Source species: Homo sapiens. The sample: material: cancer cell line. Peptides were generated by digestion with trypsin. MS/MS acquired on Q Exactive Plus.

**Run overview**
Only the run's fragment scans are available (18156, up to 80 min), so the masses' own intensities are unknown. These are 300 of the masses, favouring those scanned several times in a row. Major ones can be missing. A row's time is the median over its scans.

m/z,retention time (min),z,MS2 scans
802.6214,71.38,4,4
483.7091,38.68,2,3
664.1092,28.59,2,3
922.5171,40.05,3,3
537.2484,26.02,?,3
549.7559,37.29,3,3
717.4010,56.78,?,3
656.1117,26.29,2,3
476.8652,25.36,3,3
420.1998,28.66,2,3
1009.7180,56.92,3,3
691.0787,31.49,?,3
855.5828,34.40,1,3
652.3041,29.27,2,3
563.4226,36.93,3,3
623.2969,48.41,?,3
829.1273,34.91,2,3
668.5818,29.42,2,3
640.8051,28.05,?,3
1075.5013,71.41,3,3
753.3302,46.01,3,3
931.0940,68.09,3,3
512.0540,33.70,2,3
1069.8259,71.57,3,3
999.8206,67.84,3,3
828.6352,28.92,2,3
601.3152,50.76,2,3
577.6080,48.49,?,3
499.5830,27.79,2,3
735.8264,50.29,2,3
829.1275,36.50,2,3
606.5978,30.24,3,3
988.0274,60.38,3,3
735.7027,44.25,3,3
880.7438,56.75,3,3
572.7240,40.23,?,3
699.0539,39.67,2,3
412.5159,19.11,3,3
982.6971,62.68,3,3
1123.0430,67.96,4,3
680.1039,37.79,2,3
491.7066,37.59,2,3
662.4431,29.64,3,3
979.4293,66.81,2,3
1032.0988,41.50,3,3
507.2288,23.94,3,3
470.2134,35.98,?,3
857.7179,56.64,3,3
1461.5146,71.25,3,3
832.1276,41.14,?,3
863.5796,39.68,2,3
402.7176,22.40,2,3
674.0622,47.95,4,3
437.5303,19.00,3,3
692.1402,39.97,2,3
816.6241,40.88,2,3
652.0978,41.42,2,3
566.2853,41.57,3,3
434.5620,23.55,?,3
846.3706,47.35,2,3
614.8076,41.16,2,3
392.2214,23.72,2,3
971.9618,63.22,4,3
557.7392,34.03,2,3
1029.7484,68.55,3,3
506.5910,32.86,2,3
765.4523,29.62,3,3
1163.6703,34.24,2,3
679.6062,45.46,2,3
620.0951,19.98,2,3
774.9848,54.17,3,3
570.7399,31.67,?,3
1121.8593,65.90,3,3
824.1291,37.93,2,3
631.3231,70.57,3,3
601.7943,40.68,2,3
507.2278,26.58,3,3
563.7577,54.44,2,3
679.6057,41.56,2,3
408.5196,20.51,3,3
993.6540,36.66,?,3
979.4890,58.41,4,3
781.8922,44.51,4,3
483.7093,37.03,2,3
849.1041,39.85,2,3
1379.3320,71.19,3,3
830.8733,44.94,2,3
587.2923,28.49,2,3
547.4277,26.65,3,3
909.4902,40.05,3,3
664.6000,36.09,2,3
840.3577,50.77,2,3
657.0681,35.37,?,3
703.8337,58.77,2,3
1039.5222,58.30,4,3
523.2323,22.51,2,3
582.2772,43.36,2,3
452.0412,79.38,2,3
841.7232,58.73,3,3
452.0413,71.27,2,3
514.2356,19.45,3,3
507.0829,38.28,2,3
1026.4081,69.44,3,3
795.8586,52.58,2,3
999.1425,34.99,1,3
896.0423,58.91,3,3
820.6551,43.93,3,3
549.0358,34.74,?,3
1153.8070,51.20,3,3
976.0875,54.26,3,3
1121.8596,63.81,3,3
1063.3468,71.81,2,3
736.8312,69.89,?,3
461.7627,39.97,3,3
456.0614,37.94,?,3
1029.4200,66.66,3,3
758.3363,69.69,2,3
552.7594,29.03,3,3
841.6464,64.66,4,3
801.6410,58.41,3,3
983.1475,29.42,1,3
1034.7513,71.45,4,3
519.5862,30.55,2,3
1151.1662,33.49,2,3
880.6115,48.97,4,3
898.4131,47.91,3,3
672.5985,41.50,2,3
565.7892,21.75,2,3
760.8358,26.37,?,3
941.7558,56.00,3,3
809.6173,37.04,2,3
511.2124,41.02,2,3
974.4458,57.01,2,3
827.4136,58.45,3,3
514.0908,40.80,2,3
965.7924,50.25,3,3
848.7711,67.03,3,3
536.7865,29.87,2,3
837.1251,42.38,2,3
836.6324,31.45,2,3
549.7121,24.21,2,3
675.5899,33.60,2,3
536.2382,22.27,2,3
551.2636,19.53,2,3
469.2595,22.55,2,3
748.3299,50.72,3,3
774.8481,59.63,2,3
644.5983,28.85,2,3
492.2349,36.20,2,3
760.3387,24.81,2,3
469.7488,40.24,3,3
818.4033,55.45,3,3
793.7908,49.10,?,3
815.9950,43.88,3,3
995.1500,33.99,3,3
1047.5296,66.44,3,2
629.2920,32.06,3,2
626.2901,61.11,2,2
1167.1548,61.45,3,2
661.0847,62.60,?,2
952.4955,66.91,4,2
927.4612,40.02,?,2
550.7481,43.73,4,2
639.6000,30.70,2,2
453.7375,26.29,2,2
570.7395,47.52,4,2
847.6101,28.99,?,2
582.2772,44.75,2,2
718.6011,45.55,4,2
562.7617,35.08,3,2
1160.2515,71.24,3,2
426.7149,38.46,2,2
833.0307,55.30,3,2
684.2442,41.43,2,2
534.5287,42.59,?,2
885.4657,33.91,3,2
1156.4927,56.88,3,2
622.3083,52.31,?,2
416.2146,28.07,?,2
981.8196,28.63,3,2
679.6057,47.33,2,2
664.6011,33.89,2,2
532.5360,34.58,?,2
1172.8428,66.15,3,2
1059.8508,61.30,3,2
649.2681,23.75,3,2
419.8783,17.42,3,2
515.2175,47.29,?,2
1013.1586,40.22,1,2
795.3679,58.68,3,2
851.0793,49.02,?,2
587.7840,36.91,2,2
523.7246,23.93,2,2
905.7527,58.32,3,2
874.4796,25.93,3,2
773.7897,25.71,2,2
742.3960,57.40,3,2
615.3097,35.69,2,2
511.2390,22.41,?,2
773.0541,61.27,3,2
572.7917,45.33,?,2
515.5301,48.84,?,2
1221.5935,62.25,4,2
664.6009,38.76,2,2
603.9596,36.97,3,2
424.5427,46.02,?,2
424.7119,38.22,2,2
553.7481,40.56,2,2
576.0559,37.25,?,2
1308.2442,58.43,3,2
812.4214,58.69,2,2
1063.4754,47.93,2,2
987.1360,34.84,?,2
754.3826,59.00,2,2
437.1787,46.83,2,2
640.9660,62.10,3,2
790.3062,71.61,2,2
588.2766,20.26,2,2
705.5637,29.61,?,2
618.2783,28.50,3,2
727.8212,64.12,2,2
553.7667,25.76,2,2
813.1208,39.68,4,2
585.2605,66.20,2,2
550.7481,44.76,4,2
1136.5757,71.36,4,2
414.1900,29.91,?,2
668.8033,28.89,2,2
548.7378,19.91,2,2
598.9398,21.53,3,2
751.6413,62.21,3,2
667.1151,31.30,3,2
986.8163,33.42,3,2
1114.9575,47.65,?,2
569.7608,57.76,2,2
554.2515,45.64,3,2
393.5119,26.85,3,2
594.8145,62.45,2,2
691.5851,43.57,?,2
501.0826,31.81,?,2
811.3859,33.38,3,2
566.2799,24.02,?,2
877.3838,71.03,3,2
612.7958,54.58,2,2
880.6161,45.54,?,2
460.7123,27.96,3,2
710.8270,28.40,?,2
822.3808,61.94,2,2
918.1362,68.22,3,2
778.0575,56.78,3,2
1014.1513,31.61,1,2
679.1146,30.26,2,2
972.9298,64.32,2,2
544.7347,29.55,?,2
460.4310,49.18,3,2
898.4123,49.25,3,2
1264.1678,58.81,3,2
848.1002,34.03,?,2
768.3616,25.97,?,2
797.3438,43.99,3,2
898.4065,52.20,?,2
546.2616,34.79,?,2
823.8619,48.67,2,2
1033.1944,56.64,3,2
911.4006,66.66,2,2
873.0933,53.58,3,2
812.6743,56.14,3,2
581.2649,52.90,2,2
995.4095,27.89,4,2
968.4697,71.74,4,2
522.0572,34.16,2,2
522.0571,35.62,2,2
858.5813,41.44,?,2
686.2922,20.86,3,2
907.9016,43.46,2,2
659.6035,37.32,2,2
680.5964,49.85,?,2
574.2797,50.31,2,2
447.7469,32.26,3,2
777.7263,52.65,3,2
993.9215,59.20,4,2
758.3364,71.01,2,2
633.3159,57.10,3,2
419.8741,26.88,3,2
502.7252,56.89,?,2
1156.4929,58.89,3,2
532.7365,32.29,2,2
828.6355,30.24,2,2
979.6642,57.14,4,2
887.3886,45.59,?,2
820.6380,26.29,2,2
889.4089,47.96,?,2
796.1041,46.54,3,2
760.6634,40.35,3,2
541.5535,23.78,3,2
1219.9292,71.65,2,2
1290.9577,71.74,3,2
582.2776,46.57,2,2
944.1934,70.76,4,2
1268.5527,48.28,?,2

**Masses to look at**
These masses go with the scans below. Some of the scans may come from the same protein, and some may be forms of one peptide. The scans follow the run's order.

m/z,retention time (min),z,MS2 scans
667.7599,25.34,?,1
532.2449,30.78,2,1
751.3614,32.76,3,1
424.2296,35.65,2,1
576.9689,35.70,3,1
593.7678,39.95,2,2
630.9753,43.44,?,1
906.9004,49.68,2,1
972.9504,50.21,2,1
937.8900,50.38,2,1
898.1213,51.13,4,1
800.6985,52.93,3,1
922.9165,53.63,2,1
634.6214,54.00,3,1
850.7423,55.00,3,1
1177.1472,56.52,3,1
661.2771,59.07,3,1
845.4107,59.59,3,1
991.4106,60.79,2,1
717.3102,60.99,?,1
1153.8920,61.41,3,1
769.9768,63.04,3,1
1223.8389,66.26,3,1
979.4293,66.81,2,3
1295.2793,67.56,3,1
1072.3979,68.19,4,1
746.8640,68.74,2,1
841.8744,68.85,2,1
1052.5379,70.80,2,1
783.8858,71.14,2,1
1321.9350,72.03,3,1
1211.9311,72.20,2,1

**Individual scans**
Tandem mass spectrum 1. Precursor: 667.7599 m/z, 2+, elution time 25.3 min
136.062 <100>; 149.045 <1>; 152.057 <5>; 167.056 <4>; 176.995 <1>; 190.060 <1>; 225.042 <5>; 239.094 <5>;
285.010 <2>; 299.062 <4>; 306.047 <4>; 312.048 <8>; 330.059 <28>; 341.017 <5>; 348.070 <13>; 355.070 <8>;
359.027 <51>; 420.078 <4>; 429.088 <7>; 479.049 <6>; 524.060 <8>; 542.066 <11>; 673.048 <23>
Candidates, best first:
- GSSS(ph)ANPVNS(ph)VR - 0.20
- GSS(ph)SANPVNS(ph)VR - 0.15
- GS(ph)SSANPVNS(ph)VR - 0.15
Localization is not certain.
Peak assignments, assuming the first: -

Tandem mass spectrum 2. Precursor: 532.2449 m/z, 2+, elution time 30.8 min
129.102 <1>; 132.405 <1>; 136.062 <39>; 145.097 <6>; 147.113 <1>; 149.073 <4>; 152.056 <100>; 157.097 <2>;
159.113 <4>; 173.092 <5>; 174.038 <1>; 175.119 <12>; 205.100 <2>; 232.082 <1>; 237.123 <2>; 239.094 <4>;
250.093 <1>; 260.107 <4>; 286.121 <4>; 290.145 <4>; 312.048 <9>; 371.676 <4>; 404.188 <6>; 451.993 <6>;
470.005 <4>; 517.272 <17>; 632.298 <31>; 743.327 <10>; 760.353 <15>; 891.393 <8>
Candidates, best first: no peptide assigned

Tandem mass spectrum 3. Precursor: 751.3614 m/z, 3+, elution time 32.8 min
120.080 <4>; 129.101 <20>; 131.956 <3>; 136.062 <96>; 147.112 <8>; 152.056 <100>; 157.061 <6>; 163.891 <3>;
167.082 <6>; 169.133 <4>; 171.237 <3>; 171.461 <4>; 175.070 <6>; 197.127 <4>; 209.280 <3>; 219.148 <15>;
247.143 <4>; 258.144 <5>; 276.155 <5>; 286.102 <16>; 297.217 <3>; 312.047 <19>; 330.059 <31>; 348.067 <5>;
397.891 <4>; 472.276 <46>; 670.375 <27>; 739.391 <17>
Candidates, best first:
- SSEPVKETVQTTQS(ph)PTPVEK - 0.85
Peak assignments:
m/z 147.112: y1
m/z 276.155: y2
m/z 472.276: y4
m/z 670.375: y6
m/z 175.070: b2
m/z 129.101: y1-18
m/z 258.144: y2-18
m/z 739.391: y7-98
m/z 157.061: b2-18
m/z 286.102: b3-18

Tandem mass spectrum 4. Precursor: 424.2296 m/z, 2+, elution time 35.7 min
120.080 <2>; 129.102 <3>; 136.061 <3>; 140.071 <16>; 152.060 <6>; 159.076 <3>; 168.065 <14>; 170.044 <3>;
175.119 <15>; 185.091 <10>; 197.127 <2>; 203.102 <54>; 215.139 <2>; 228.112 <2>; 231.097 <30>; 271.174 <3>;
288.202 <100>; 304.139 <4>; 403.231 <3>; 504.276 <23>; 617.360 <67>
Candidates, best first:
- TEITDLR - 0.90
Peak assignments:
m/z 175.119: y1
m/z 288.202: y2
m/z 403.231: y3
m/z 504.276: y4
m/z 617.360: y5
m/z 231.097: b2
m/z 271.174: y2-17
m/z 203.102: a2
m/z 197.127: int(IT-18)
m/z 215.139: int(IT)

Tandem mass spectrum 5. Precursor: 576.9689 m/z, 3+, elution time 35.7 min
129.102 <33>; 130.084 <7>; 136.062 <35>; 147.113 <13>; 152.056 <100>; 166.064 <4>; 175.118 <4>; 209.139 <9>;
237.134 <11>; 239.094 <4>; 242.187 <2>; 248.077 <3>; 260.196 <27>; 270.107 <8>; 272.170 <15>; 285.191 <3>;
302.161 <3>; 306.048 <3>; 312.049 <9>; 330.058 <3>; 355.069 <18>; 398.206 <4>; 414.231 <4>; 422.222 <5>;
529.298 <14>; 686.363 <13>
Candidates, best first:
- KGVEPSPS(ph)PIKPGDIK - 0.50
- KGVEPS(ph)PSPIKPGDIK - 0.40
Localization is not certain.
Peak assignments, assuming the first:
m/z 147.113: y1
m/z 260.196: y2
m/z 529.298: y5
m/z 285.191: b3
m/z 414.231: b4
m/z 129.102: y1-18
m/z 130.084: y1-17
m/z 242.187: y2-18
m/z 686.363: b14-98^2
m/z 270.107: int(PGD)
m/z 398.206: int(KPGD)

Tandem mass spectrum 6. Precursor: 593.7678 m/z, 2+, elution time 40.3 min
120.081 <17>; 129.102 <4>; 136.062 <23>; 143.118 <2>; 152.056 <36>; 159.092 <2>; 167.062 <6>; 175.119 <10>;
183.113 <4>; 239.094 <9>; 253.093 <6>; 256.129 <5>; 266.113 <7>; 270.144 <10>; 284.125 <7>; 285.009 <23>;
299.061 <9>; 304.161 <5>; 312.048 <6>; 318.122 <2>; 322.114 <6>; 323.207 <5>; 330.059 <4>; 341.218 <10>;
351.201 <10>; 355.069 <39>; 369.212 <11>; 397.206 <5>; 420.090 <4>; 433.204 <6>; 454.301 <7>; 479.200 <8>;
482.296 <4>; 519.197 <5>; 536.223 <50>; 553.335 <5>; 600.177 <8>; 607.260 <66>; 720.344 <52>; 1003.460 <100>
Candidates, best first:
- IS(ph)SVLAGGSC(cam)R - 0.80
- ISS(ph)VLAGGSC(cam)R - 0.15
Localization is not certain.
Peak assignments, assuming the first:
m/z 175.119: y1
m/z 479.200: y4
m/z 536.223: y5
m/z 607.260: y6
m/z 720.344: y7
m/z 318.122: y2-17
m/z 519.197: y5-17
m/z 183.113: b2-98
m/z 270.144: b3-98
m/z 369.212: b4-98
m/z 482.296: b5-98
m/z 553.335: b6-98
m/z 253.093: a2
m/z 341.218: int(VLAG)

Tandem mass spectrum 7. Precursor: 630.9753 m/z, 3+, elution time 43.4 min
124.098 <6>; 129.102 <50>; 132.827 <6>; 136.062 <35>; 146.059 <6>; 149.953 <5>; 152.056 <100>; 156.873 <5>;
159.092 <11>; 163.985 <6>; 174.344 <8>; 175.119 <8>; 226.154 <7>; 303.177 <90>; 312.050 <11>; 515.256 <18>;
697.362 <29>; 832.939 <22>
Candidates, best first:
- KPSGSPDLWKLS(ph)PDQR - 0.90
Peak assignments:
m/z 175.119: y1
m/z 303.177: y2
m/z 515.256: y4
m/z 226.154: b2
m/z 697.362: y6-98
m/z 832.939: y15-98^2
m/z 159.092: Imm-W

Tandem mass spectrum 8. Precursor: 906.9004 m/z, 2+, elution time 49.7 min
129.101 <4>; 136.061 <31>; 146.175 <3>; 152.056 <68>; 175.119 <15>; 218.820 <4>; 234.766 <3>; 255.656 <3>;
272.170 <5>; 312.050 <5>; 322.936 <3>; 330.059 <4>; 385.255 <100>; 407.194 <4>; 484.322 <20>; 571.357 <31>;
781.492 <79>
Candidates, best first:
- SQSSSNC(cam)S(ph)NPISVPLR - 0.25
- S(ph)QSSSNC(cam)SNPISVPLR - 0.20
- SQSSS(ph)NC(cam)SNPISVPLR - 0.15
- SQSS(ph)SNC(cam)SNPISVPLR - 0.15
Localization is not certain.
Peak assignments, assuming the first:
m/z 175.119: y1
m/z 385.255: y3
m/z 484.322: y4
m/z 571.357: y5
m/z 781.492: y7

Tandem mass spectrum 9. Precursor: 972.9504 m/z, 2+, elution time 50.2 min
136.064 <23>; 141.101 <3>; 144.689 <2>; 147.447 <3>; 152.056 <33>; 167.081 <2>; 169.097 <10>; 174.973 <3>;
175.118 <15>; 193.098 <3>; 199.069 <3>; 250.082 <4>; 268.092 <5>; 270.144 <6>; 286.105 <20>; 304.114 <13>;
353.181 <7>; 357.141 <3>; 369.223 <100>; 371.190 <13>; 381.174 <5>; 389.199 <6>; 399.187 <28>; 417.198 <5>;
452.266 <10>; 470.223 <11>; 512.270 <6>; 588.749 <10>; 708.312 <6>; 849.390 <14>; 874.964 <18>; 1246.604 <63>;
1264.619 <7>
Candidates, best first:
- ESSIIAPAPAEDVDT(ph)PPR - 0.90
Peak assignments:
m/z 175.118: y1
m/z 369.223: y3
m/z 588.749: y10^2
m/z 708.312: y13^2
m/z 304.114: b3
m/z 417.198: b4
m/z 452.266: y4-98
m/z 1246.604: y12-98
m/z 199.069: b2-18
m/z 286.105: b3-18
m/z 399.187: b4-18
m/z 512.270: b5-18
m/z 389.199: a4
m/z 141.101: int(AP-28)
m/z 169.097: int(AP)

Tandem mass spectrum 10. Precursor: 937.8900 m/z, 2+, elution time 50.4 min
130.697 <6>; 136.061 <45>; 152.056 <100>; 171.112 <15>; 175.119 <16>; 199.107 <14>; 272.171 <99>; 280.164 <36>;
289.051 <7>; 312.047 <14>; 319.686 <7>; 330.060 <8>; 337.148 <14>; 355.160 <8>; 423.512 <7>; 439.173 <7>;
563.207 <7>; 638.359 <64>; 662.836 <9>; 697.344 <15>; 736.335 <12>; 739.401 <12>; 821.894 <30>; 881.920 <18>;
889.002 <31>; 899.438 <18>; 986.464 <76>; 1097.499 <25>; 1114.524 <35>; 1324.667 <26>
Candidates, best first:
- TPSS(ph)PLQSC(cam)TPSLS(ph)PR - 0.75
- TPS(ph)SPLQSC(cam)TPSLS(ph)PR - 0.15
Localization is not certain.
Peak assignments, assuming the first:
m/z 175.119: y1
m/z 272.171: y2
m/z 439.173: y3
m/z 736.335: y6
m/z 199.107: b2
m/z 638.359: y6-98
m/z 739.401: y7-98
m/z 899.438: y8-98
m/z 986.464: y9-98
m/z 1114.524: y10-98
m/z 1324.667: y12-98
m/z 662.836: y12-98^2
m/z 355.160: b4-98
m/z 171.112: a2

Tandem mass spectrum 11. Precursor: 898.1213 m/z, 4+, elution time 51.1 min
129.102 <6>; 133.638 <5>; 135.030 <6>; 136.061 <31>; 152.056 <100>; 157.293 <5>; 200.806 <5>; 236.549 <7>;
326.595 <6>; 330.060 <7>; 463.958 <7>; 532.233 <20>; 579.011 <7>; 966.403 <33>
Candidates, best first:
- KT(ph)GQIWPN(deam)DGEGAFHGDADGSFGTPPGYGC(cam)AADR - 0.35
- KTGQIWPNDGEGAFHGDADGSFGT(ph)PPGYGC(cam)AADR selected as M+1 - 0.10
- KT(ph)GQ(deam)IWPNDGEGAFHGDADGSFGTPPGYGC(cam)AADR - 0.10
Peak assignments, assuming the first:
m/z 966.403: y9
m/z 532.233: y10^2

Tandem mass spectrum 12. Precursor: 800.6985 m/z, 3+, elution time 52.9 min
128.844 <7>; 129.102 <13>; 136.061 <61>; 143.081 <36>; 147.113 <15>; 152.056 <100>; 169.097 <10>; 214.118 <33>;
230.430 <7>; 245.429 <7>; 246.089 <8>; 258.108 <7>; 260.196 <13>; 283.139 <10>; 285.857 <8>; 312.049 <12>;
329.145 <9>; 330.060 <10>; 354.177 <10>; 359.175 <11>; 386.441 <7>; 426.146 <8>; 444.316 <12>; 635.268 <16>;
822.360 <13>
Candidates, best first:
- AAAASAAEAGIATTGTEDS(ph)DDALLK - 0.30
- AAAASAAEAGIATTGT(ph)EDSDDALLK - 0.10
- AAAASAAEAGIATT(ph)GTEDSDDALLK - 0.05
- AAAASAAEAGIAT(ph)TGTEDSDDALLK - 0.05
Localization is not certain.
Peak assignments, assuming the first:
m/z 147.113: y1
m/z 260.196: y2
m/z 444.316: y4
m/z 143.081: b2
m/z 214.118: b3
m/z 129.102: y1-18
m/z 354.177: b5-18
m/z 258.108: int(EAG)
m/z 329.145: int(AEAG)

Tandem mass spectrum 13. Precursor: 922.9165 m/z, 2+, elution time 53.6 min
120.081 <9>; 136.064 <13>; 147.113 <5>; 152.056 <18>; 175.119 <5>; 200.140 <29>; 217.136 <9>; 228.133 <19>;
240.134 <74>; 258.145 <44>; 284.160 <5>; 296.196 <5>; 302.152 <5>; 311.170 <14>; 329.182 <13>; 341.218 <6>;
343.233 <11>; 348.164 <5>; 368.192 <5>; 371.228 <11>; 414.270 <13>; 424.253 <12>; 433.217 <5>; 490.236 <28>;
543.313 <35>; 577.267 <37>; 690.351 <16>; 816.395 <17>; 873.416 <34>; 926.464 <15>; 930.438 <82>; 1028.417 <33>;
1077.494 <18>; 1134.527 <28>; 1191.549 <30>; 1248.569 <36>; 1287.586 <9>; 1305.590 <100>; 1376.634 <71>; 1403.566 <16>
Candidates, best first:
- GSLLAGGGGFGGGS(ph)LSGGGGSR - 0.99
Peak assignments:
m/z 175.119: y1
m/z 433.217: y5
m/z 490.236: y6
m/z 577.267: y7
m/z 690.351: y8
m/z 1028.417: y12
m/z 1403.566: y17
m/z 258.145: b3
m/z 371.228: b4
m/z 816.395: y10-98
m/z 873.416: y11-98
m/z 930.438: y12-98
m/z 1134.527: y14-98
m/z 1191.549: y15-98
m/z 1248.569: y16-98
m/z 1305.590: y17-98
m/z 1376.634: y18-98
m/z 240.134: b3-18
m/z 424.253: b5-18
m/z 343.233: a4
m/z 120.081: Imm-F

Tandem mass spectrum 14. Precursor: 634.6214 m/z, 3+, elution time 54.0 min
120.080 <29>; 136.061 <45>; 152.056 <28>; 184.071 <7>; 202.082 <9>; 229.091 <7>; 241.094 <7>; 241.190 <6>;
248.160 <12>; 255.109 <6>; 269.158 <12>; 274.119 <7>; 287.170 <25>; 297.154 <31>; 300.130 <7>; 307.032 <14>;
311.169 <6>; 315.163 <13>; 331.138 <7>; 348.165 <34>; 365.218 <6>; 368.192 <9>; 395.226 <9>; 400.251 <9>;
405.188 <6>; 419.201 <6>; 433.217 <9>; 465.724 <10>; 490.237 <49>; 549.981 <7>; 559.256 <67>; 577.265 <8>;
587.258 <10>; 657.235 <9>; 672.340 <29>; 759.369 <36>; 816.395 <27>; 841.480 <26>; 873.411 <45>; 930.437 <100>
Relative to scan 13, this peptide measures about 57.02 Da heavier. Recurring here: scan 13's y5 and y6. Shifted by that mass: that scan's b3 to 315.163 (b4 here).
Candidates, best first:
- GGSLLAGGGGFGGGSLS(ph)GGGGSR - 0.90
Peak assignments:
m/z 433.217: y5
m/z 490.237: y6
m/z 657.235: y7
m/z 202.082: b3
m/z 315.163: b4
m/z 559.256: y7-98
m/z 672.340: y8-98
m/z 759.369: y9-98
m/z 816.395: y10-98
m/z 873.411: y11-98
m/z 930.437: y12-98
m/z 465.724: y12-98^2
m/z 184.071: b3-18
m/z 297.154: b4-18
m/z 287.170: a4
m/z 229.091: int(GGGG)
m/z 120.080: Imm-F

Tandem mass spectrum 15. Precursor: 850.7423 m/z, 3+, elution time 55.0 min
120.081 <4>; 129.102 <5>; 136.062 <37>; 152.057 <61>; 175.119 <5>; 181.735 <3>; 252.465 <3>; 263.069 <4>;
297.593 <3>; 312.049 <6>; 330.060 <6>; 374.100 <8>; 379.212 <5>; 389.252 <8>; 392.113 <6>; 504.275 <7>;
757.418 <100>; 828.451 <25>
Candidates, best first:
- EFSSQLAGQVNVEM(ox)DAAPGVDLTR - 0.60
Peak assignments:
m/z 175.119: y1
m/z 389.252: y3
m/z 504.275: y4
m/z 757.418: y7
m/z 379.212: y7^2
m/z 828.451: y8
m/z 263.069: int(M(ox)D)
m/z 374.100: int(EM(ox)D-18)
m/z 392.113: int(EM(ox)D)
m/z 120.081: Imm-F

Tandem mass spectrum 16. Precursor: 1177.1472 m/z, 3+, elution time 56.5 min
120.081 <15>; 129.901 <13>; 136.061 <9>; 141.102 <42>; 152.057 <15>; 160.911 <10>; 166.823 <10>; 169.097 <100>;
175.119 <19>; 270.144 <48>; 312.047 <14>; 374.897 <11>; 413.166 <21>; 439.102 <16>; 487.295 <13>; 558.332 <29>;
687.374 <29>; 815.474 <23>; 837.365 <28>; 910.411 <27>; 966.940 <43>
Candidates, best first:
- PATPAEDDEDDDIDLFGS(ph)DNEEEDKEAAQLR - 0.85
Peak assignments:
m/z 175.119: y1
m/z 487.295: y4
m/z 558.332: y5
m/z 687.374: y6
m/z 815.474: y7
m/z 169.097: b2
m/z 270.144: b3
m/z 910.411: y16-98^2
m/z 966.940: y17-98^2
m/z 141.102: a2
m/z 413.166: int(PAED)
m/z 120.081: Imm-F

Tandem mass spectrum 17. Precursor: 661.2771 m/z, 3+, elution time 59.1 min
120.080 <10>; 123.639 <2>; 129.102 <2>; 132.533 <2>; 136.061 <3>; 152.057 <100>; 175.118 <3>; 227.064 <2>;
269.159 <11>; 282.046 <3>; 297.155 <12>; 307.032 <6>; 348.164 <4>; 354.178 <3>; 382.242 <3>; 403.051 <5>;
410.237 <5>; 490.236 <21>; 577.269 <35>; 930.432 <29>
Relative to scan 13, the neutral mass is about 136.99 Da heavier. Recurring here: scan 13's y1, y6 and y7.
Candidates, best first:
- GGS(ph)LLAGGGGFGGGS(ph)LSGGGGSR - 0.90
Peak assignments:
m/z 175.118: y1
m/z 490.236: y6
m/z 577.269: y7
m/z 282.046: b3
m/z 930.432: y12-98
m/z 297.155: b4-98
m/z 410.237: b5-98
m/z 120.080: Imm-F

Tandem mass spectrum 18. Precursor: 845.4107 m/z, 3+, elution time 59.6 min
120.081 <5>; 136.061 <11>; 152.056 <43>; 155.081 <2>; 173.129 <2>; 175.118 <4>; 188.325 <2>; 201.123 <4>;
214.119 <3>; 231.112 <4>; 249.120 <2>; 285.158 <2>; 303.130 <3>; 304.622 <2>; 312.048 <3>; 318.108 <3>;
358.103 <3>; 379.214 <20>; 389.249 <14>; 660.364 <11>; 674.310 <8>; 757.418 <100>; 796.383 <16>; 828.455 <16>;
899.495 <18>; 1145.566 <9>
Candidates, best first:
- EFSSQLAGQVNVEMDAAPGVDLTR - 0.90
Peak assignments:
m/z 175.118: y1
m/z 389.249: y3
m/z 660.364: y6
m/z 757.418: y7
m/z 379.214: y7^2
m/z 828.455: y8
m/z 899.495: y9
m/z 1145.566: y11
m/z 674.310: b6-18
m/z 249.120: a2
m/z 155.081: int(PG)
m/z 214.119: int(VN)
m/z 303.130: int(SSQ)
m/z 318.108: int(MDA)
m/z 120.081: Imm-F

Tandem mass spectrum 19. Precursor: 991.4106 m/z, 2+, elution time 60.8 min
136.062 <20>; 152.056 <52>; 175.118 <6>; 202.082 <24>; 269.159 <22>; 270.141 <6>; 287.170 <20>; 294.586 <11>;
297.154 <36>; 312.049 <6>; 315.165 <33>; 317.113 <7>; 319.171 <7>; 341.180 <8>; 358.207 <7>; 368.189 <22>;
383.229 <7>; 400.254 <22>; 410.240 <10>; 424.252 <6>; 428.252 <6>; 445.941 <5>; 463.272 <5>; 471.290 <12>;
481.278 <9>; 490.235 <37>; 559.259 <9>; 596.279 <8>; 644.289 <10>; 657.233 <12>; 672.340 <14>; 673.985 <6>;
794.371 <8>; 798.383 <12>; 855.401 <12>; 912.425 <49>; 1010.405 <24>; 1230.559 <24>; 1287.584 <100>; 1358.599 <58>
Compared with scan 14, this peptide measures about 79.96 Da heavier. The peaks in common include that scan's b3, b4, y6 and y7.
Candidates, best first:
- GGSLLAGGGGFGGGS(ph)LS(ph)GGGGSR - 0.90
Peak assignments:
m/z 175.118: y1
m/z 319.171: y3
m/z 490.235: y6
m/z 657.233: y7
m/z 202.082: b3
m/z 315.165: b4
m/z 428.252: b5
m/z 559.259: y7-98
m/z 672.340: y8-98
m/z 1010.405: y12-98
m/z 297.154: b4-18
m/z 410.240: b5-18
m/z 481.278: b6-18
m/z 287.170: a4
m/z 400.254: a5

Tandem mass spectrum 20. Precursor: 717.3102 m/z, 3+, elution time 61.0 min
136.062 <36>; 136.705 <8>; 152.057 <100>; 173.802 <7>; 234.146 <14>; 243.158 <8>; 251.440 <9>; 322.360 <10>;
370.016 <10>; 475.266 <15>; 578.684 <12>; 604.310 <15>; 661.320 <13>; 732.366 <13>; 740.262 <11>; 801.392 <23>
Candidates, best first:
- (pyro)-QLHLEGASLELS(ph)DDDTESK - 0.35
- (pyro)-QLHLEGAS(ph)LELSDDDTESK - 0.30
- (pyro)-QLHLEGASLELSDDDT(ph)ESK - 0.20
Localization is not certain.
Peak assignments, assuming the first:
m/z 234.146: y2
m/z 475.266: b4
m/z 604.310: b5
m/z 732.366: b7
m/z 801.392: b8-18

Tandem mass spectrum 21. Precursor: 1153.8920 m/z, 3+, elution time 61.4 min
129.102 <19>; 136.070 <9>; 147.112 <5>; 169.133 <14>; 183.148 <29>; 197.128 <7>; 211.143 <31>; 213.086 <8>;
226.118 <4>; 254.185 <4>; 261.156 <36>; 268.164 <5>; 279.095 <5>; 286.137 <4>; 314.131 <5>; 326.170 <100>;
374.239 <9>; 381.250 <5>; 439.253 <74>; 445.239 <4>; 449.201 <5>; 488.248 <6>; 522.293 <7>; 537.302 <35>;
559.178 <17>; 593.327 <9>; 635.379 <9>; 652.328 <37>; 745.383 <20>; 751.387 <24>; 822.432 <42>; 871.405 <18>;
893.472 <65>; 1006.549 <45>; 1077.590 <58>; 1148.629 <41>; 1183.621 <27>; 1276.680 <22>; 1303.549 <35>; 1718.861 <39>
Candidates, best first:
- QPLPTAAGEEMT(ph)PPAGLAEELPPQPQLQQQGR - 0.35
- QPLPT(ph)AAGEEMTPPAGLAEELPPQPQLQQQGR - 0.10
Localization is not certain.
Peak assignments, assuming the first:
m/z 488.248: y4
m/z 1276.680: y11
m/z 1718.861: y15
m/z 1077.590: y20^2
m/z 226.118: b2
m/z 537.302: b5
m/z 751.387: y13-17^2

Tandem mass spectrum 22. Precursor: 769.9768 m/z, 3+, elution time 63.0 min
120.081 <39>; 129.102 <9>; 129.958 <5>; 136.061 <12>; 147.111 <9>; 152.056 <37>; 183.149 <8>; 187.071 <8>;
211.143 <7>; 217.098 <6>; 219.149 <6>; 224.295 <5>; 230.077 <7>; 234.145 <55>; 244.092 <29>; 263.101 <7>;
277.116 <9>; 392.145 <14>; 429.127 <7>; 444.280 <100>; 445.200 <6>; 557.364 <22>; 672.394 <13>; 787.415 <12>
Candidates, best first:
- GGEFDEFVNDDT(ph)DDDLPISK - 0.90
Peak assignments:
m/z 147.111: y1
m/z 234.145: y2
m/z 444.280: y4
m/z 557.364: y5
m/z 672.394: y6
m/z 787.415: y7
m/z 244.092: b3
m/z 129.102: y1-18
m/z 183.149: int(LP-28)
m/z 187.071: int(GE)
m/z 211.143: int(LP)
m/z 230.077: int(ND)
m/z 263.101: int(FD)
m/z 277.116: int(EF)
m/z 392.145: int(EFD)
m/z 120.081: Imm-F

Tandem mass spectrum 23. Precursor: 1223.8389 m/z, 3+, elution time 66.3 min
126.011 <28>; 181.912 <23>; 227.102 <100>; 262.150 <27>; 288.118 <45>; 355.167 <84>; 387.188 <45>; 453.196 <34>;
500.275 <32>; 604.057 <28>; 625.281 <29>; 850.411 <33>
Candidates, best first:
- VTDALPEPEPPGAM(ox)AAS(ph)EDEEEEEEALEAM(ox)QSR - 0.45
- VTDALPEPEPPGAM(ox)AASEDEEEEEEALEAM(ox)QS(ph)R - 0.15
Localization is not certain.
Peak assignments, assuming the first:
m/z 262.150: y2
m/z 850.411: y7
m/z 387.188: b4
m/z 500.275: b5
m/z 288.118: int(TDA)
m/z 453.196: int(PEPE)

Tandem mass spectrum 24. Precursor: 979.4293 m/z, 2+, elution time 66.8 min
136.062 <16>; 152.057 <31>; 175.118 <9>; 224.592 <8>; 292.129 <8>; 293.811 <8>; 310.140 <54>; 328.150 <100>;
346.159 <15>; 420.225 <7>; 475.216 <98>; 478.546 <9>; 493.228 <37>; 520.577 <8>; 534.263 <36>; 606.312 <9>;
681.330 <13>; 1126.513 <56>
Candidates, best first:
- (ac)-TTTFLQTS(ph)SSTFGGGSTR - 0.30
- (ac)-TTTFLQTSS(ph)STFGGGSTR - 0.25
- (ac)-TTTFLQTSSS(ph)TFGGGSTR - 0.20
- (ac)-TTTFLQT(ph)SSSTFGGGSTR - 0.10
Localization is not certain.
Peak assignments, assuming the first:
m/z 175.118: y1
m/z 534.263: y6
m/z 681.330: y7
m/z 346.159: b3
m/z 493.228: b4
m/z 606.312: b5
m/z 1126.513: y12-98
m/z 328.150: b3-18
m/z 475.216: b4-18

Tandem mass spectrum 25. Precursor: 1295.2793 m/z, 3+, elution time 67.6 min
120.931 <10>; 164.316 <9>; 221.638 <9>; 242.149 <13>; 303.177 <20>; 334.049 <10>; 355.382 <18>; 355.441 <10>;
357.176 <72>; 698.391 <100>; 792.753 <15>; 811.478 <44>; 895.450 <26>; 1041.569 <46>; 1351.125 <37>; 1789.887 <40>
Candidates, best first:
- LQDISELLATGAGLSES(ph)EAEPDGDHNITELPQAVAGR - 0.20
- LQDISELLATGAGLS(ph)ESEAEPDGDHNITELPQAVAGR - 0.20
- LQDISELLAT(ph)GAGLSESEAEPDGDHNITELPQAVAGR - 0.10
- LQDIS(ph)ELLATGAGLSESEAEPDGDHNITELPQAVAGR - 0.10
Localization is not certain.
Peak assignments, assuming the first:
m/z 303.177: y3
m/z 698.391: y7
m/z 811.478: y8
m/z 1041.569: y10
m/z 1789.887: y17
m/z 895.450: y17^2
m/z 242.149: b2
m/z 357.176: b3

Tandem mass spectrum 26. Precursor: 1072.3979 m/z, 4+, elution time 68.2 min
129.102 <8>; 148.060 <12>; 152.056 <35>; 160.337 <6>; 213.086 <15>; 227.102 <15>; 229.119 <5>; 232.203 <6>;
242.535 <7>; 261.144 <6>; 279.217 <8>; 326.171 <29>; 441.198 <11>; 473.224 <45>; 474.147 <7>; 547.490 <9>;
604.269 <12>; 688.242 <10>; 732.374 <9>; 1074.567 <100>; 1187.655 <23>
Candidates, best first:
- FSEMMNNMGGDEDVDLPEVDGADDDSQDS(ph)DDEKMPDLE - 0.25
- FSEMMNNMGGDEDVDLPEVDGADDDS(ph)QDSDDEKMPDLE - 0.20
- FS(ph)EMMNNMGGDEDVDLPEVDGADDDSQDSDDEKMPDLE - 0.15
Localization is not certain.
Peak assignments, assuming the first:
m/z 148.060: y1
m/z 261.144: y2
m/z 473.224: y4
m/z 604.269: y5
m/z 326.171: int(DLP)
m/z 441.198: int(PEVD)

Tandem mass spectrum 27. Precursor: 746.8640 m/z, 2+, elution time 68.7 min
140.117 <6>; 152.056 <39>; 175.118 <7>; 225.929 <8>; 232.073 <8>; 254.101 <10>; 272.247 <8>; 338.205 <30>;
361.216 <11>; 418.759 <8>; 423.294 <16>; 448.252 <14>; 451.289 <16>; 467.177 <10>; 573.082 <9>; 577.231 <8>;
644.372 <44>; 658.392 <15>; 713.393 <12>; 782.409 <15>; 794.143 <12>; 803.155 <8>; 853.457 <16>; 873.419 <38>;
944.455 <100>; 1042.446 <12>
Candidates, best first:
- (pyro)-QILIAC(cam)S(ph)PVSSVR - 0.99
Peak assignments:
m/z 175.118: y1
m/z 361.216: y3
m/z 448.252: y4
m/z 644.372: y6
m/z 1042.446: y9
m/z 338.205: b3
m/z 451.289: b4
m/z 713.393: y7-98
m/z 873.419: y8-98
m/z 944.455: y9-98
m/z 423.294: a4
m/z 232.073: int(AC(cam))

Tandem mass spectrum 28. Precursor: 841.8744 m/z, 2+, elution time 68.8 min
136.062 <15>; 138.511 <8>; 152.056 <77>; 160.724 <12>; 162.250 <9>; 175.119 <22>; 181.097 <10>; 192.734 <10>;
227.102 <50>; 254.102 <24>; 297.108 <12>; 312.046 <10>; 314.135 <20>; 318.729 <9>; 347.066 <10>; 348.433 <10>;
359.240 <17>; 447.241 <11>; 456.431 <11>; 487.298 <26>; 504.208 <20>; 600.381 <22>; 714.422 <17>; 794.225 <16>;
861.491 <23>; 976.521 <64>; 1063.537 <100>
Candidates, best first:
- (pyro)-QTT(ph)PESDFNLQALR - 0.55
- (pyro)-QTTPES(ph)DFNLQALR - 0.30
- (pyro)-QT(ph)TPESDFNLQALR - 0.10
Localization is not certain.
Peak assignments, assuming the first:
m/z 175.119: y1
m/z 359.240: y3
m/z 487.298: y4
m/z 600.381: y5
m/z 714.422: y6
m/z 861.491: y7
m/z 976.521: y8
m/z 227.102: int(PE)
m/z 314.135: int(PES)

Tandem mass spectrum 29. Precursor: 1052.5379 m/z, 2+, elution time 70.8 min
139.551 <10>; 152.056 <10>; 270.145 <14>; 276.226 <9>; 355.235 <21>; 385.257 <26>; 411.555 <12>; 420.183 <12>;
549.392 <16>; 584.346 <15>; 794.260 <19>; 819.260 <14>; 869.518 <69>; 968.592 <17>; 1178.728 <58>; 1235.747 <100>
Candidates, best first:
- SIS(ph)LGDSEGPIVATLAQPLR - 0.40
- S(ph)ISLGDSEGPIVATLAQPLR - 0.30
- SISLGDS(ph)EGPIVATLAQPLR - 0.20
Localization is not certain.
Peak assignments, assuming the first:
m/z 385.257: y3
m/z 584.346: y5
m/z 869.518: y8
m/z 968.592: y9
m/z 1178.728: y11
m/z 1235.747: y12
m/z 270.145: b3-98

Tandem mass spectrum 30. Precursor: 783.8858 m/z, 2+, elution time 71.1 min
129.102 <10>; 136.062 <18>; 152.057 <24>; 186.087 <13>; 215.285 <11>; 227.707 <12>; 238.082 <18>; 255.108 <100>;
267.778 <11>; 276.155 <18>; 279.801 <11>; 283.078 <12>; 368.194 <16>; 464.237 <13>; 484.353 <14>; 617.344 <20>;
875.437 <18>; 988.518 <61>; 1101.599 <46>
Candidates, best first:
- NAS(ph)ILLEELDLEK - 0.99
Peak assignments:
m/z 276.155: y2
m/z 617.344: y5
m/z 875.437: y7
m/z 988.518: y8
m/z 1101.599: y9
m/z 186.087: b2
m/z 129.102: y1-18
m/z 255.108: b3-98
m/z 368.194: b4-98

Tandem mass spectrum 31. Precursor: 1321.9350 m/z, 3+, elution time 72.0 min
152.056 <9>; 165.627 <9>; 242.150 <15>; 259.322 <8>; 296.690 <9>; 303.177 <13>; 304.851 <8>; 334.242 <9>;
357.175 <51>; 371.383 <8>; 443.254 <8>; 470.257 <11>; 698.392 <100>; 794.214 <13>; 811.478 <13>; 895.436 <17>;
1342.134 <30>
Candidates, best first:
- LQDISELLATGAGLS(ph)ES(ph)EAEPDGDHNITELPQAVAGR - 0.15
- LQDISELLAT(ph)GAGLSES(ph)EAEPDGDHNITELPQAVAGR - 0.10
- LQDISELLAT(ph)GAGLS(ph)ESEAEPDGDHNITELPQAVAGR - 0.10
- LQDIS(ph)ELLATGAGLSES(ph)EAEPDGDHNITELPQAVAGR - 0.05
Localization is not certain.
Peak assignments, assuming the first:
m/z 303.177: y3
m/z 698.392: y7
m/z 811.478: y8
m/z 895.436: y17^2
m/z 242.150: b2
m/z 357.175: b3
m/z 470.257: b4

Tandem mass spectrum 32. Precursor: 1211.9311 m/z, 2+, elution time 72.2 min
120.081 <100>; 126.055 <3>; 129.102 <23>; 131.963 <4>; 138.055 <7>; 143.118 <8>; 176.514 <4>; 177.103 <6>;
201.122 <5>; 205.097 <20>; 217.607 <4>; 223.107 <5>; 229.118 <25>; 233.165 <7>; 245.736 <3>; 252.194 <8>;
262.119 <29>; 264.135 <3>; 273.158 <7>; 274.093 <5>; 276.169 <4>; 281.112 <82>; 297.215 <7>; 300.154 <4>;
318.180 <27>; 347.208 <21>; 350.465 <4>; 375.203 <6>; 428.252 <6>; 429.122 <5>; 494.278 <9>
Candidates, best first:
- VEAKEES(ph)EES(ph)DEDMGFGLFD - 0.60
Peak assignments:
m/z 281.112: y2
m/z 229.118: b2
m/z 300.154: b3
m/z 428.252: b4
m/z 201.122: a2
m/z 177.103: int(GF-28)
m/z 205.097: int(GF)
m/z 262.119: int(GFG)
m/z 318.180: int(FGL)
m/z 375.203: int(GFGL)
m/z 120.081: Imm-F

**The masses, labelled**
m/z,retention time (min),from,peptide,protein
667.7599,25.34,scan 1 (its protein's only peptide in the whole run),GSSS(ph)ANPVNS(ph)VR (only a guess),"KIF2C, if the peptide is right (rests on one peptide)"
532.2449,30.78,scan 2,unknown,-
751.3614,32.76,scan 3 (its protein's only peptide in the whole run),SSEPVKETVQTTQS(ph)PTPVEK,SCAF8 (rests on one peptide)
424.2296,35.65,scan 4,TEITDLR,"KRT15 (or a close relative), a contaminant"
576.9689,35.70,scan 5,KGVEPSPS(ph)PIKPGDIK (site uncertain),UFD1
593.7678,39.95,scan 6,IS(ph)SVLAGGSC(cam)R (site uncertain),"KRT14 (or a close relative), a contaminant"
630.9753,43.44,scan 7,KPSGSPDLWKLS(ph)PDQR,CHAMP1
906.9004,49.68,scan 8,SQSSSNC(cam)S(ph)NPISVPLR (only a guess),"IRS1, if the peptide is right"
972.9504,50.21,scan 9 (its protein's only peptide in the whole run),ESSIIAPAPAEDVDT(ph)PPR,EZH2 (rests on one peptide)
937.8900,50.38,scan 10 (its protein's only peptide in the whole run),TPSS(ph)PLQSC(cam)TPSLS(ph)PR (site uncertain),ACD (rests on one peptide)
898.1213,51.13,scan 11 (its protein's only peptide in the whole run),KT(ph)GQIWPN(deam)DGEGAFHGDADGSFGTPPGYGC(cam)AADR (only a guess),"BCR, if the peptide is right (rests on one peptide)"
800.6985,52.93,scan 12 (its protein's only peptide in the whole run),AAAASAAEAGIATTGTEDS(ph)DDALLK (only a guess),"PIPSL (or a close relative), if the peptide is right (rests on one peptide)"
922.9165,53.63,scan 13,GSLLAGGGGFGGGS(ph)LSGGGGSR,"KRT15 (or a close relative), a contaminant"
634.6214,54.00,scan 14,GGSLLAGGGGFGGGSLS(ph)GGGGSR,"KRT15 (or a close relative), a contaminant"
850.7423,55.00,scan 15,EFSSQLAGQVNVEM(ox)DAAPGVDLTR (uncertain),"KRT15 (or a close relative), a contaminant, if the peptide is right"
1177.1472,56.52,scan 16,PATPAEDDEDDDIDLFGS(ph)DNEEEDKEAAQLR,EEF1D
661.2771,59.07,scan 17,GGS(ph)LLAGGGGFGGGS(ph)LSGGGGSR,"KRT15 (or a close relative), a contaminant"
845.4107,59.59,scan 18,EFSSQLAGQVNVEMDAAPGVDLTR,"KRT15 (or a close relative), a contaminant"
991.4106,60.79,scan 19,GGSLLAGGGGFGGGS(ph)LS(ph)GGGGSR,"KRT15 (or a close relative), a contaminant"
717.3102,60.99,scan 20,(pyro)-QLHLEGASLELS(ph)DDDTESK (site uncertain),MYH10
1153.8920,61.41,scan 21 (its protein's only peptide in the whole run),QPLPTAAGEEMT(ph)PPAGLAEELPPQPQLQQQGR (only a guess),"TRIL, if the peptide is right (rests on one peptide)"
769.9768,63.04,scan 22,GGEFDEFVNDDT(ph)DDDLPISK,CTR9
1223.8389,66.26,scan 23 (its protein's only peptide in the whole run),VTDALPEPEPPGAM(ox)AAS(ph)EDEEEEEEALEAM(ox)QSR (only a guess),"CHMP3, if the peptide is right (rests on one peptide)"
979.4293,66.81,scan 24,(ac)-TTTFLQTS(ph)SSTFGGGSTR (site uncertain),"KRT15 (or a close relative), a contaminant"
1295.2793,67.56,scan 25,LQDISELLATGAGLSES(ph)EAEPDGDHNITELPQAVAGR (only a guess),"PPAN, if the peptide is right"
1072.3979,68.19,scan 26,FSEMMNNMGGDEDVDLPEVDGADDDSQDS(ph)DDEKMPDLE (only a guess),"PTGES3, if the peptide is right"
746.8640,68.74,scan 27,(pyro)-QILIAC(cam)S(ph)PVSSVR,DNTTIP2
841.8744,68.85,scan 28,(pyro)-QTT(ph)PESDFNLQALR (site uncertain),HAUS6
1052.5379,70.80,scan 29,SIS(ph)LGDSEGPIVATLAQPLR (site uncertain),WDR62
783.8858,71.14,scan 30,NAS(ph)ILLEELDLEK,ANKRD17
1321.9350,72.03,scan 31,LQDISELLATGAGLS(ph)ES(ph)EAEPDGDHNITELPQAVAGR (only a guess),"PPAN, if the peptide is right"
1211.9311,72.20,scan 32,VEAKEES(ph)EES(ph)DEDMGFGLFD (uncertain),"RPLP0 (or a close relative), if the peptide is right"

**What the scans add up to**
- Scans 4, 13, 14, 17, 18, 19 and 24: 5 peptides of Keratin, type I cytoskeletal 15 (KRT15, P19012), a common contaminant. These scans cover residues 2-42, 250-273 and 320-326 of its 456 residues. Scan 15 may belong here too.